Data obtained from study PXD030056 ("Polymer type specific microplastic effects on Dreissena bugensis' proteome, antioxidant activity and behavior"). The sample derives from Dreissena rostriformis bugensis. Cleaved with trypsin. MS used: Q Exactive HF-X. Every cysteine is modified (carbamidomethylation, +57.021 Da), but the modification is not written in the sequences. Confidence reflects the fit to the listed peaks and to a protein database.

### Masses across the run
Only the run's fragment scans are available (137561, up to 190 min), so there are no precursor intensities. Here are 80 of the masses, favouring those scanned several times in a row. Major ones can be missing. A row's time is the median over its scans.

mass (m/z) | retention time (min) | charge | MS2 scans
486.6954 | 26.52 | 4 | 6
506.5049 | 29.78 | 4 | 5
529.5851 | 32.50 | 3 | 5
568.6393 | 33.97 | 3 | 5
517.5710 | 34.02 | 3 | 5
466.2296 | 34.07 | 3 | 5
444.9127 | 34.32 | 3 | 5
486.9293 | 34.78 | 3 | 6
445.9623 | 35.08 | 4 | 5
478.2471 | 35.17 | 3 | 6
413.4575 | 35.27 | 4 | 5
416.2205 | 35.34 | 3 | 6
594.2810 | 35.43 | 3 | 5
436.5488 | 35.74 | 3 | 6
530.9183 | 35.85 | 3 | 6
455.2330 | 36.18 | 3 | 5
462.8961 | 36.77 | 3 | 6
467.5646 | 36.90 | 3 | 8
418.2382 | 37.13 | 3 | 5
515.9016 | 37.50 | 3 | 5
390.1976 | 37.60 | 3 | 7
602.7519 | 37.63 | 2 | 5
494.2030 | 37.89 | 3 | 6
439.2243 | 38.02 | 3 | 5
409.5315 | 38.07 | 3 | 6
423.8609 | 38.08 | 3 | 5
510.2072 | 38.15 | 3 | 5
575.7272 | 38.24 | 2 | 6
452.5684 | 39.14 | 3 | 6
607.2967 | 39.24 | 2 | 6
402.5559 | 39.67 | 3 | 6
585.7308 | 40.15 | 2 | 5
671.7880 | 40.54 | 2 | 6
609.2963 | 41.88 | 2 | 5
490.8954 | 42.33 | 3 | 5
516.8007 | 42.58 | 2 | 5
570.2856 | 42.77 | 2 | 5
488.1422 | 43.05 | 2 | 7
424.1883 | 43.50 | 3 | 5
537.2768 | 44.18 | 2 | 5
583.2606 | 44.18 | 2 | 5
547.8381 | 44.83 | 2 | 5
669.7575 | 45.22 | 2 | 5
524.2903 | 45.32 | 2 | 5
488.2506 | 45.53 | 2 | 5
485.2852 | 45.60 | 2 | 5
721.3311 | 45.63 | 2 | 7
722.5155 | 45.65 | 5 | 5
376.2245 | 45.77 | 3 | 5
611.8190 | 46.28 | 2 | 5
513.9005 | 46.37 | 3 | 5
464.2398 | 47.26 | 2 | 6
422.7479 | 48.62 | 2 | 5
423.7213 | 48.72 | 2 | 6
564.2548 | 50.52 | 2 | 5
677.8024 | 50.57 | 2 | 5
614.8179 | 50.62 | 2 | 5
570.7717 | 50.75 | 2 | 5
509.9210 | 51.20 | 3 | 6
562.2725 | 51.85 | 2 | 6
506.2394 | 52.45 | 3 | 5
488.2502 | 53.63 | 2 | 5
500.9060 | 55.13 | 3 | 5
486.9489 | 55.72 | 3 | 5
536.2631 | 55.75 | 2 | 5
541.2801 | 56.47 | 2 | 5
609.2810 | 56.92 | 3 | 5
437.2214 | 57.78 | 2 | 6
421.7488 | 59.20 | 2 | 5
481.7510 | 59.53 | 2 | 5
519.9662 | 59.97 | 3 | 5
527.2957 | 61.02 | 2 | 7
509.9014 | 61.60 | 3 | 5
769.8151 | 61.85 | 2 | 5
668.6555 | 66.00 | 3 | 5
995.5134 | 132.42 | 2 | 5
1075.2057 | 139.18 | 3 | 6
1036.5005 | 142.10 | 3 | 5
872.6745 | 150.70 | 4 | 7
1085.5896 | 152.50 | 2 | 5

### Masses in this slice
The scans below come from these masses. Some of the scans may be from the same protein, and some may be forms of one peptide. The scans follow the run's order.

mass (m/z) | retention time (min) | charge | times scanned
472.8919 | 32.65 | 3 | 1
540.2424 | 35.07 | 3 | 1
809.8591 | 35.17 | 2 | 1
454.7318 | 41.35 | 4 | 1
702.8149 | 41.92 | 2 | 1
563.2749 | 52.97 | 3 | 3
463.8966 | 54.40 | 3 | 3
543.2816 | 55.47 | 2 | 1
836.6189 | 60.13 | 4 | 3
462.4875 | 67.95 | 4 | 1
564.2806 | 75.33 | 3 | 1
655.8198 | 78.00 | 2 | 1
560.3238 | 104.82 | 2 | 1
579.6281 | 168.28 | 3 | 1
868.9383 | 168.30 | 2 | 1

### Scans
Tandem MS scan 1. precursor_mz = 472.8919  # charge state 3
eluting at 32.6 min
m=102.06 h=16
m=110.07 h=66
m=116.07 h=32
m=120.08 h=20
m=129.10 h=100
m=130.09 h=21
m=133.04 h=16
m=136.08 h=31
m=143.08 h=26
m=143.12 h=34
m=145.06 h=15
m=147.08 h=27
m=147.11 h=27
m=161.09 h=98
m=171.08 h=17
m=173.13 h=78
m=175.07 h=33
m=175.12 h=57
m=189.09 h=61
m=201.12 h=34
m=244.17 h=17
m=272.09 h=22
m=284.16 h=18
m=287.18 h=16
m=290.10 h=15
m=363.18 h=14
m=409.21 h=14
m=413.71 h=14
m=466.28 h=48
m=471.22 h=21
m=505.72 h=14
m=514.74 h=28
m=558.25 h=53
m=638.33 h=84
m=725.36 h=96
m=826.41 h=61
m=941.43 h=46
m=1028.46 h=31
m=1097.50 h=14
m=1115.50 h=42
Matches: {"TSISSDTSGDYKR": 0.99}
Peak identities: 136.08 = Imm-Y | 145.06 = SG internal | 147.08 = SS-CO internal | 161.09 = a2 | 171.08 = b2-H2O | 173.13 = SI-CO internal | 175.07 = SS internal | 175.12 = y1 | 189.09 = b2 | 201.12 = SI internal | 272.09 = SSD-H2O internal | 284.16 = b3-H2O | 290.10 = SSD internal | 363.18 = y6²⁺ | 413.71 = y7²⁺ | 466.28 = y3 | 471.22 = y8²⁺ | 514.74 = y9²⁺ | 558.25 = y10²⁺ | 638.33 = y5 | 725.36 = y6 | 826.41 = y7 | 941.43 = y8 | 1028.46 = y9 | 1097.50 = y10-H2O | 1115.50 = y10

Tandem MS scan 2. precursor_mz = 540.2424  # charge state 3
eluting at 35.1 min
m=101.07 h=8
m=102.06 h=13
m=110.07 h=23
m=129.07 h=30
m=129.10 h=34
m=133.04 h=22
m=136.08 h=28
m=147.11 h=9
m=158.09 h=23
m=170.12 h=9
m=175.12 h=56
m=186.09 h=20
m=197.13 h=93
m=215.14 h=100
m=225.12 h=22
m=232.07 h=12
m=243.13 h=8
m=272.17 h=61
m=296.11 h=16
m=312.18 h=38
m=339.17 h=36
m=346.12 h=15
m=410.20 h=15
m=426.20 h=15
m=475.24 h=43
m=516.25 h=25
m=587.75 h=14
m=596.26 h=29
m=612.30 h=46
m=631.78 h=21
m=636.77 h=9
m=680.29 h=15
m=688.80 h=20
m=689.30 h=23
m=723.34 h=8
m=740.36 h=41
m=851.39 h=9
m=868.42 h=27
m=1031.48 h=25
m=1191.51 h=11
Matches: {"EINACYQQHYHR": 0.99}
Peak identities: 101.07 = Imm-Q | 102.06 = a1 | 110.07 = Imm-H | 133.04 = Imm-C(cam) | 136.08 = Imm-Y | 158.09 = y1-NH3 | 175.12 = y1 | 186.09 = NA internal | 215.14 = a2 | 225.12 = b2-H2O | 232.07 = AC internal | 243.13 = b2 | 312.18 = y2 | 339.17 = b3-H2O | 346.12 = NAC internal | 410.20 = b4-H2O | 426.20 = y6-NH3²⁺ | 475.24 = y3 | 516.25 = y7²⁺ | 587.75 = y8-NH3²⁺ | 596.26 = y8²⁺ | 612.30 = y4 | 631.78 = y9²⁺ | 680.29 = y10-NH3²⁺ | 688.80 = y10²⁺ | 689.30 = y10²⁺ isotope | 723.34 = y5-NH3 | 740.36 = y5 | 851.39 = y6-NH3 | 868.42 = y6 | 1031.48 = y7 | 1191.51 = y8

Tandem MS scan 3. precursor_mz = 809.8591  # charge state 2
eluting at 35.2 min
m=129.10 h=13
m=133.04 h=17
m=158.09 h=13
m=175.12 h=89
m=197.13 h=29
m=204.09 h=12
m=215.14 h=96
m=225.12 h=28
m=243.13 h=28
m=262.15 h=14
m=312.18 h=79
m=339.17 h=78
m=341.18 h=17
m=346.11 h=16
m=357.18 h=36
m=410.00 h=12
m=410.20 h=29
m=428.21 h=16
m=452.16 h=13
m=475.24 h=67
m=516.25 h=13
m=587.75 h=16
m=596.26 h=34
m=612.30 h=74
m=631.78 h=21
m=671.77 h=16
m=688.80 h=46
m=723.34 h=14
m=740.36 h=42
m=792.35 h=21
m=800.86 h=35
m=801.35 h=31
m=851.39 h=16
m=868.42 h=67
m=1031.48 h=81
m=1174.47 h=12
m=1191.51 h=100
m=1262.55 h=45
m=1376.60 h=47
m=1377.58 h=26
Same neutral mass as scan 2, in a different charge state and at about the same time. Recurring here: that scan's y5, y6, y7, y7²⁺, y8, y8²⁺, y9²⁺ and y10²⁺.
Matches: {"EINACYQQHYHR": 0.99}
Peak identities: 133.04 = Imm-C(cam) | 158.09 = y1-NH3 | 175.12 = y1 | 215.14 = a2 | 225.12 = b2-H2O | 243.13 = b2 | 312.18 = y2 | 339.17 = b3-H2O | 357.18 = b3 | 410.20 = b4-H2O | 428.21 = b4 | 452.16 = CYQ internal | 475.24 = y3 | 516.25 = y7²⁺ | 587.75 = y8-NH3²⁺ | 596.26 = y8²⁺ | 612.30 = y4 | 631.78 = y9²⁺ | 688.80 = y10²⁺ | 723.34 = y5-NH3 | 740.36 = y5 | 800.86 = p-H2O²⁺ | 801.35 = p-NH3²⁺ | 851.39 = y6-NH3 | 868.42 = y6 | 1031.48 = y7 | 1191.51 = y8 | 1262.55 = y9 | 1376.60 = y10

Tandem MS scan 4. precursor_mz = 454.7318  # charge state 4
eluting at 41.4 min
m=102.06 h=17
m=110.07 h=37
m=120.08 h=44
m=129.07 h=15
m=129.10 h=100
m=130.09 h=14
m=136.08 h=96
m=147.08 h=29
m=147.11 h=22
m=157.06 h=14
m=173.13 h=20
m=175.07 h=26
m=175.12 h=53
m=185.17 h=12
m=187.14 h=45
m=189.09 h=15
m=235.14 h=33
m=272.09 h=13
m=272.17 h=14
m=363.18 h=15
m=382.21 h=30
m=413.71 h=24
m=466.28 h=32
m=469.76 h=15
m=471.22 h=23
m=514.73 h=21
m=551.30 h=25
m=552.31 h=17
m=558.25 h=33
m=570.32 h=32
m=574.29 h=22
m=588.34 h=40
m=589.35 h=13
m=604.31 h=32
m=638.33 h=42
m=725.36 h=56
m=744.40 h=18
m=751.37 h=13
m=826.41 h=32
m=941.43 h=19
Against scan 1, the neutral mass is about 399.24 Da heavier. Recurring here: that scan's y6, y6²⁺, y7, y7²⁺, y8, y8²⁺, y9²⁺ and y10²⁺. Moved by the same mass: that scan's b2 to 588.34 (b6 here).
Matches: {"KTLGTSISSDTSGDYKR": 0.99}
Peak identities: 136.08 = Imm-Y | 147.08 = SS-CO internal | 157.06 = SS-H2O internal | 175.07 = SS internal | 175.12 = y1 | 189.09 = TS internal | 363.18 = y6²⁺ | 413.71 = y7²⁺ | 466.28 = y3 | 471.22 = y8²⁺ | 514.73 = y9²⁺ | 558.25 = y10²⁺ | 570.32 = b6-H2O | 588.34 = b6 | 638.33 = y5 | 725.36 = y6 | 826.41 = y7 | 941.43 = y8

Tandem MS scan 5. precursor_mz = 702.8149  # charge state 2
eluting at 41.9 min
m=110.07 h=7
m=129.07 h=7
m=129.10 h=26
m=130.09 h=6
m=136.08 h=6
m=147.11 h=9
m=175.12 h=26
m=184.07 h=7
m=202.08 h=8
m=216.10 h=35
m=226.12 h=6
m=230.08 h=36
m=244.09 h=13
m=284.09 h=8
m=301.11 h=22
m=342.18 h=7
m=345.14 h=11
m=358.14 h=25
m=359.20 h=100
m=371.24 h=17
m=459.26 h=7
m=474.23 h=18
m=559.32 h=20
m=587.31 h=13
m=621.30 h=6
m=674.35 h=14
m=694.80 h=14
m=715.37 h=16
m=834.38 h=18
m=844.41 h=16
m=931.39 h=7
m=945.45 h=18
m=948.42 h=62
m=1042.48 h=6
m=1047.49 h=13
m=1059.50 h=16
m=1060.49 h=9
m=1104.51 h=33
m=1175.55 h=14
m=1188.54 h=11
Matches: {"NDAGVNCDSTPVR": 0.99}
Peak identities: 129.07 = AG internal | 175.12 = y1 | 202.08 = a2 | 230.08 = b2 | 244.09 = DAG internal | 284.09 = b3-NH3 | 301.11 = b3 | 342.18 = AGVN internal | 358.14 = b4 | 371.24 = y3 | 559.32 = y5 | 674.35 = y6 | 834.38 = y7 | 931.39 = y8-NH3 | 948.42 = y8 | 1047.49 = y9 | 1104.51 = y10 | 1175.55 = y11

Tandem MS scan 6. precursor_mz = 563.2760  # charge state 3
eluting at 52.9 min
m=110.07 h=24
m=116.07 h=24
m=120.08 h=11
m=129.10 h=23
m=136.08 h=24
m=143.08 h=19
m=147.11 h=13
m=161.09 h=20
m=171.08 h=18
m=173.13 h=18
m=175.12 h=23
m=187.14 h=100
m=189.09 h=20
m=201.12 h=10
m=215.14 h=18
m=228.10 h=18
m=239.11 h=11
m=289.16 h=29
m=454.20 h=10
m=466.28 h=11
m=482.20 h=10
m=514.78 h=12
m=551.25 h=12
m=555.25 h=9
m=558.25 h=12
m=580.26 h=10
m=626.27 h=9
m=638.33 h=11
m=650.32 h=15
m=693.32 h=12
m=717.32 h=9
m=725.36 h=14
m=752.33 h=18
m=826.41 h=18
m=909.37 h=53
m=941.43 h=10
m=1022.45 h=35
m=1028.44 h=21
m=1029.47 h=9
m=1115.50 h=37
Compared with scan 4, this peptide measures about 128.09 Da lighter. Shared peaks include that scan's y1, y3, y5, y6, y7, y8 and y10²⁺.
Matches: {"TLGTSISSDTSGDYKR": 0.99}
Peak identities: 136.08 = Imm-Y | 175.12 = y1 | 187.14 = a2 | 215.14 = b2 | 466.28 = y3 | 558.25 = y10²⁺ | 638.33 = y5 | 725.36 = y6 | 826.41 = y7 | 941.43 = y8 | 1115.50 = y10

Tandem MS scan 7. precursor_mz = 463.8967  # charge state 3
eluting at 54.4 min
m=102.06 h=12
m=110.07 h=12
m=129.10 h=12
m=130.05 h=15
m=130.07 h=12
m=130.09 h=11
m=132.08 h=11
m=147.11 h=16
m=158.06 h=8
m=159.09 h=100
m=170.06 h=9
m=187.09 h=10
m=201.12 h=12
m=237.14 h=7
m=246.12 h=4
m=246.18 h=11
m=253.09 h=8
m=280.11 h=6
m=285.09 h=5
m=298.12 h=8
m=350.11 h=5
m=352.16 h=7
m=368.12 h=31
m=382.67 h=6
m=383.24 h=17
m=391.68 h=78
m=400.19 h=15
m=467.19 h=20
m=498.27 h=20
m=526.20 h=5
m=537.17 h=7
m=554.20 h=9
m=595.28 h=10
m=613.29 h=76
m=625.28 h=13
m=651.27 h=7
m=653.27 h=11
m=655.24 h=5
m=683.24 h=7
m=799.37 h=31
Matches: {"DIVDDTSGHFKR": 0.60, "SLIPSDASEDIDK": 0.15, "anything else": 0.25}
Peak identities for the first candidate: 110.07 = Imm-H | 201.12 = a2

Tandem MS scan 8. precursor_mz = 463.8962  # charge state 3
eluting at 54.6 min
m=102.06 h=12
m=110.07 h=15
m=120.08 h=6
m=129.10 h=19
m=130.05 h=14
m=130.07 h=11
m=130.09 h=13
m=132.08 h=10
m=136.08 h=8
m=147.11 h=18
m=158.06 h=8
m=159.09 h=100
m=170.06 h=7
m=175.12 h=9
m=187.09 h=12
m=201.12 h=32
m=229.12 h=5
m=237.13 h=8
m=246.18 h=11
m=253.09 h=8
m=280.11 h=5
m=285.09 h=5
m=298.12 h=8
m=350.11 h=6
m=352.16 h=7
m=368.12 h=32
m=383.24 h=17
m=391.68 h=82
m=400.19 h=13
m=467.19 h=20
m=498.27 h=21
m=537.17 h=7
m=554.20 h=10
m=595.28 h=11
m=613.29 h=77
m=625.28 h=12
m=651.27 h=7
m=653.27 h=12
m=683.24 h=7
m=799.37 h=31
Matches: {"DIVDDTSGHFKR": 0.60, "anything else": 0.40}
Peak identities: 110.07 = Imm-H | 120.08 = Imm-F | 175.12 = y1 | 201.12 = a2 | 229.12 = b2

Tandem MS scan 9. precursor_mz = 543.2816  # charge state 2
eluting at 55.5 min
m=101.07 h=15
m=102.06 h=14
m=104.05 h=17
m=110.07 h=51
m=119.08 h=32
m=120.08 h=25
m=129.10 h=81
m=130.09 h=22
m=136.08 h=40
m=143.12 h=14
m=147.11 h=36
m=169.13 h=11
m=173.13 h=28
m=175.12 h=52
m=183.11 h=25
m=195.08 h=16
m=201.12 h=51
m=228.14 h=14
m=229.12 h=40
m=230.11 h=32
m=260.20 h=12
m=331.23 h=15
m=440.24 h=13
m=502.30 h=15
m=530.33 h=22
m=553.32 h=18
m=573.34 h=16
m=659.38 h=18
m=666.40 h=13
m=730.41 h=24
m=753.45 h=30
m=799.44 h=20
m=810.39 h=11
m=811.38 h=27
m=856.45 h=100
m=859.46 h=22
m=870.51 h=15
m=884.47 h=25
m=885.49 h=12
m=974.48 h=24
Matches: {"TQGPEAVIDR": 0.99}
Peak identities: 101.07 = Imm-Q | 102.06 = Imm-E | 175.12 = y1 | 230.11 = b2 | 502.30 = y4 | 573.34 = y5 | 799.44 = y7 | 856.45 = y8

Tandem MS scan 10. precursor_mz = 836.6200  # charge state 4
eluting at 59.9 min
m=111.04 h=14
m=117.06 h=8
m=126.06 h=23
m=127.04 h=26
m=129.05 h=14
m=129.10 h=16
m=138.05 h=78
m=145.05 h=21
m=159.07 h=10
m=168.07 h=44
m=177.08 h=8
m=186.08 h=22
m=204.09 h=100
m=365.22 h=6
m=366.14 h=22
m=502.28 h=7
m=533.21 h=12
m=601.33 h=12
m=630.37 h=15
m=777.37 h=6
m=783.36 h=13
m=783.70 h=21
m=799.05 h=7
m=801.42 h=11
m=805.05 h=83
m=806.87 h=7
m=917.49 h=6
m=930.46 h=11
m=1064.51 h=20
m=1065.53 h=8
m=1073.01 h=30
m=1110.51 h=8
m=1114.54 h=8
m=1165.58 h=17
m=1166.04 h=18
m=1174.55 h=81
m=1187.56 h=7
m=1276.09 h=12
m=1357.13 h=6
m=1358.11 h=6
Matches: unidentified

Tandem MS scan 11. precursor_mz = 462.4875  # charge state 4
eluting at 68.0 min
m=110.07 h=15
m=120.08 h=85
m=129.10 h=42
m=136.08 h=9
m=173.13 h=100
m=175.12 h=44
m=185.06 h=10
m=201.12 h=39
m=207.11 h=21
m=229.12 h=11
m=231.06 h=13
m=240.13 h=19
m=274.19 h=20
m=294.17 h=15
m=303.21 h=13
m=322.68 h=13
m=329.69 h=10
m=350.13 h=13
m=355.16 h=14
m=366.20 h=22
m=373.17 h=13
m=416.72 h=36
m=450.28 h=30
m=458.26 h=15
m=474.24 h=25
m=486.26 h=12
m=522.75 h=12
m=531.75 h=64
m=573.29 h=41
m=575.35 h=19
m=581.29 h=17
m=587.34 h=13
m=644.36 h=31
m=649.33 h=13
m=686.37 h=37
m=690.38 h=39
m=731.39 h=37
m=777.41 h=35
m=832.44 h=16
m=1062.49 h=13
Matches: {"SLEKDIVDDTSGHFKR": 0.99}
Peak identities: 110.07 = Imm-H | 120.08 = Imm-F | 173.13 = a2 | 175.12 = y1 | 201.12 = b2 | 229.12 = DI internal | 231.06 = DD internal | 294.17 = y4²⁺ | 303.21 = y2 | 322.68 = y5²⁺ | 355.16 = EKD-H2O internal | 366.20 = y6²⁺ | 373.17 = EKD internal | 416.72 = y7²⁺ | 450.28 = y3 | 458.26 = b4 | 474.24 = y8²⁺ | 522.75 = y9-H2O²⁺ | 531.75 = y9²⁺ | 573.29 = b5 | 581.29 = y10²⁺ | 587.34 = y4 | 644.36 = y5 | 686.37 = b6 | 731.39 = y6 | 832.44 = y7 | 1062.49 = y9
Another precursor seems to contribute: FSDISLSR (2+), giving 350.13 = b3 | 575.35 = y5 | 690.38 = y6 | 777.41 = y7

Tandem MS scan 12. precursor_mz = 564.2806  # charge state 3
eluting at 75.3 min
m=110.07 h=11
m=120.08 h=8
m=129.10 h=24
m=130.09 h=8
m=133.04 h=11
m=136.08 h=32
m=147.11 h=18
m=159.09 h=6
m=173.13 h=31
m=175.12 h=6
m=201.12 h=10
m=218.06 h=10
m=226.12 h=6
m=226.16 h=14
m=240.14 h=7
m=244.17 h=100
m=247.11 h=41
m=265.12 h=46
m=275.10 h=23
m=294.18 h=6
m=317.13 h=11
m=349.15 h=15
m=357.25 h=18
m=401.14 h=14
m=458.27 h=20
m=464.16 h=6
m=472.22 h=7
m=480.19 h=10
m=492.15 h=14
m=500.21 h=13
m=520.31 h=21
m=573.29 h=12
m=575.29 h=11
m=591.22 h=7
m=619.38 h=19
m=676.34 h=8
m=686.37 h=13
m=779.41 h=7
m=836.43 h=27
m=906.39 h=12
Relative to scan 11, the neutral mass is about 156.10 Da lighter. The peaks in common include that scan's b2, b5 and b6. Shifted by that mass: scan 11's y2 to 147.11 (y1 here), y3 to 294.18 (y2 here), y6 to 575.29 (y5 here), y7 to 676.34 (y6 here), y9 to 906.39 (y8 here).
Matches: {"SLEKDIVDDTSGHFK": 0.99}
Peak identities: 110.07 = Imm-H | 120.08 = Imm-F | 129.10 = y1-H2O | 130.09 = y1-NH3 | 147.11 = y1 | 173.13 = a2 | 201.12 = b2 | 294.18 = y2 | 573.29 = b5 | 575.29 = y5 | 676.34 = y6 | 686.37 = b6 | 906.39 = y8

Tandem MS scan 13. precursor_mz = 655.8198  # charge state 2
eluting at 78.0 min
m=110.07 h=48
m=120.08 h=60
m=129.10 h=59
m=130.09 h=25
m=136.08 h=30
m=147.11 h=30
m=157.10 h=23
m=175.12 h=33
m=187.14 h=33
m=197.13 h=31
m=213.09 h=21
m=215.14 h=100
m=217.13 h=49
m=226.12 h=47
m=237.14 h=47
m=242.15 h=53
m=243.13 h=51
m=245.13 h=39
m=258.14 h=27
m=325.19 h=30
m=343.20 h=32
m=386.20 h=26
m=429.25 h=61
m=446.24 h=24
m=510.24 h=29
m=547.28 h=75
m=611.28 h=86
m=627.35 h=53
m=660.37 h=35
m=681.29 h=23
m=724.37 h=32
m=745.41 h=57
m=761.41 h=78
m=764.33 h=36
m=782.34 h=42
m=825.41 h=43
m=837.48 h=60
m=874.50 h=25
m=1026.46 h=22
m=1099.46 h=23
Matches: unknown

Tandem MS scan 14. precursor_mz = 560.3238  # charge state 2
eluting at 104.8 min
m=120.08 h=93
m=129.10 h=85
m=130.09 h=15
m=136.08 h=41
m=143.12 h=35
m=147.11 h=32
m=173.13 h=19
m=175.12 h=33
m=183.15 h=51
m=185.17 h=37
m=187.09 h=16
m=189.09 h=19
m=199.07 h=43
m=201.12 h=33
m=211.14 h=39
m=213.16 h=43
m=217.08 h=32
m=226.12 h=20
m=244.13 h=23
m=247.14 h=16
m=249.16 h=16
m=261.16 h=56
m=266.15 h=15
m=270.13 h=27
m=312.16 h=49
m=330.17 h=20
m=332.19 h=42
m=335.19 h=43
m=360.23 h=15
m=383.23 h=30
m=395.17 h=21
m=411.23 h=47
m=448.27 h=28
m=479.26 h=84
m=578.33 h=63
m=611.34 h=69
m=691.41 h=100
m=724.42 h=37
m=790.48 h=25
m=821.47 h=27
Matches: {"ESLVLVFANK": 0.99}
Peak identities: 120.08 = Imm-F | 129.10 = y1-H2O | 130.09 = y1-NH3 | 147.11 = y1 | 173.13 = SL-CO internal | 185.17 = LV-CO internal | 189.09 = a2 | 199.07 = b2-H2O | 201.12 = SL internal | 213.16 = LV internal | 217.08 = b2 | 244.13 = y2-NH3 | 247.14 = VF internal | 261.16 = y2 | 312.16 = b3-H2O | 330.17 = b3 | 332.19 = y3 | 360.23 = LVF internal | 479.26 = y4 | 578.33 = y5 | 691.41 = y6 | 790.48 = y7

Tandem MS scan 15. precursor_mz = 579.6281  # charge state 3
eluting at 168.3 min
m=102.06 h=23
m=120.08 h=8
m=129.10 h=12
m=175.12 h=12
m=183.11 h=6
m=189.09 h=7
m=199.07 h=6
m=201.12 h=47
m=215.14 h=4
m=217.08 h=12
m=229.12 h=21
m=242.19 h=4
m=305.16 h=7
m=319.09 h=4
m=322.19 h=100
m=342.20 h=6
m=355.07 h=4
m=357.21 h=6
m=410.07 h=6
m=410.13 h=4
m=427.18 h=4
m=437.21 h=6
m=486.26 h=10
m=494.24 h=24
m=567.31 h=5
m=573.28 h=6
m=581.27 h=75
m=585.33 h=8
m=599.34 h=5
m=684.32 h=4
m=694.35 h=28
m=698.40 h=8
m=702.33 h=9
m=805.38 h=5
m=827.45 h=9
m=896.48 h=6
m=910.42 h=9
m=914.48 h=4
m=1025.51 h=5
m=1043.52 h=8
Matches: {"DLIKDLESELSGDFR": 0.99}
Peak identities: 102.06 = Imm-E | 120.08 = Imm-F | 175.12 = y1 | 189.09 = ES-CO internal | 199.07 = ES-H2O internal | 201.12 = a2 | 217.08 = ES internal | 229.12 = b2 | 242.19 = IK internal | 305.16 = y2-NH3 | 322.19 = y2 | 342.20 = b3 | 357.21 = IKD internal | 437.21 = y3 | 486.26 = KDLE internal | 494.24 = y4 | 567.31 = b5-H2O | 581.27 = y5 | 585.33 = b5 | 694.35 = y6 | 698.40 = b6 | 805.38 = y7-H2O | 827.45 = b7 | 896.48 = b8-H2O | 910.42 = y8 | 914.48 = b8 | 1025.51 = b9-H2O | 1043.52 = b9

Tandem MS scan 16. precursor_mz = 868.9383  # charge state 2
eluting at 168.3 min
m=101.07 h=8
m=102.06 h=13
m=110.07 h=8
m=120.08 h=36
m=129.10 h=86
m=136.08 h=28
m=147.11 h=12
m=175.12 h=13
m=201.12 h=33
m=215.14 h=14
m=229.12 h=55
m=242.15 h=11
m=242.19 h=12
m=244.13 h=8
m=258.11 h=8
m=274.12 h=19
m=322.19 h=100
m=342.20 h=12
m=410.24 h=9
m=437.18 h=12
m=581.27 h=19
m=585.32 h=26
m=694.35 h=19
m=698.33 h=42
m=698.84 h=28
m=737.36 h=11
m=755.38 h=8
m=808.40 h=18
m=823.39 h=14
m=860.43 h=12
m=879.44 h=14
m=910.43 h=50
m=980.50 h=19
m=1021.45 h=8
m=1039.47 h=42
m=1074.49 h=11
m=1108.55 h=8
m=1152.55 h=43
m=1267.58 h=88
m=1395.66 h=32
The same neutral mass as scan 15, at another charge and at about the same time. The peaks in common include scan 15's b2, b3, b5, y1, y2, y5, y6 and y8.
Matches: {"DLIKDLESELSGDFR": 0.99}
Peak identities: 102.06 = Imm-E | 120.08 = Imm-F | 175.12 = y1 | 201.12 = a2 | 229.12 = b2 | 242.19 = IK internal | 322.19 = y2 | 342.20 = b3 | 581.27 = y5 | 585.32 = b5 | 694.35 = y6 | 698.33 = y12²⁺ | 823.39 = y7 | 860.43 = p-NH3²⁺ | 910.43 = y8 | 1021.45 = y9-H2O | 1039.47 = y9 | 1152.55 = y10 | 1267.58 = y11 | 1395.66 = y12

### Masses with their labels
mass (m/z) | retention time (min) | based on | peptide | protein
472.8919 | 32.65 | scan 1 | TSISSDTSGDYKR | Annexin (A0A9D4RP24)
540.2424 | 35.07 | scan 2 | EINACYQQHYHR | Annexin (A0A9D4RP24)
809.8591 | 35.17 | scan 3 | EINACYQQHYHR | Annexin (A0A9D4RP24)
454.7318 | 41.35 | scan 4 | KTLGTSISSDTSGDYKR | Annexin (A0A9D4RP24)
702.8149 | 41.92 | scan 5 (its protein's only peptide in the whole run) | NDAGVNCDSTPVR | SRCR domain-containing protein (A0A9D4LSD3) (rests on one peptide)
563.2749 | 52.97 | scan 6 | TLGTSISSDTSGDYKR | Annexin (A0A9D4RP24)
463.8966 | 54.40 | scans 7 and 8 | DIVDDTSGHFKR (uncertain) | Annexin (A0A9D4RP24), if the peptide is right
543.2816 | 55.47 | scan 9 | TQGPEAVIDR | Annexin (A0A9D4RP24)
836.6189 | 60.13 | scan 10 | unknown | -
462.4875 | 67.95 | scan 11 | SLEKDIVDDTSGHFKR | Annexin (A0A9D4RP24)
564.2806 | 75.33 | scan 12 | SLEKDIVDDTSGHFK | Annexin (A0A9D4RP24)
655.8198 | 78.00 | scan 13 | unknown | -
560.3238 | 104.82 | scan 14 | ESLVLVFANK | ADP-ribosylation factor 6 (A0A9D4RQD8)
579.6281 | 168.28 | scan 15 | DLIKDLESELSGDFR | Annexin (A0A9D4RP24)
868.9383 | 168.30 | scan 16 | DLIKDLESELSGDFR | Annexin (A0A9D4RP24)

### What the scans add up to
- Scans 1, 2, 3, 4, 6, 9, 11, 12, 15 and 16: 8 peptides of Annexin (DPMN_036687, A0A9D4RP24, Dreissena polymorpha). These scans cover residues 63-77, 123-150, 173-182 and 307-323 of its 331 residues. Scans 7 and 8 may belong here too.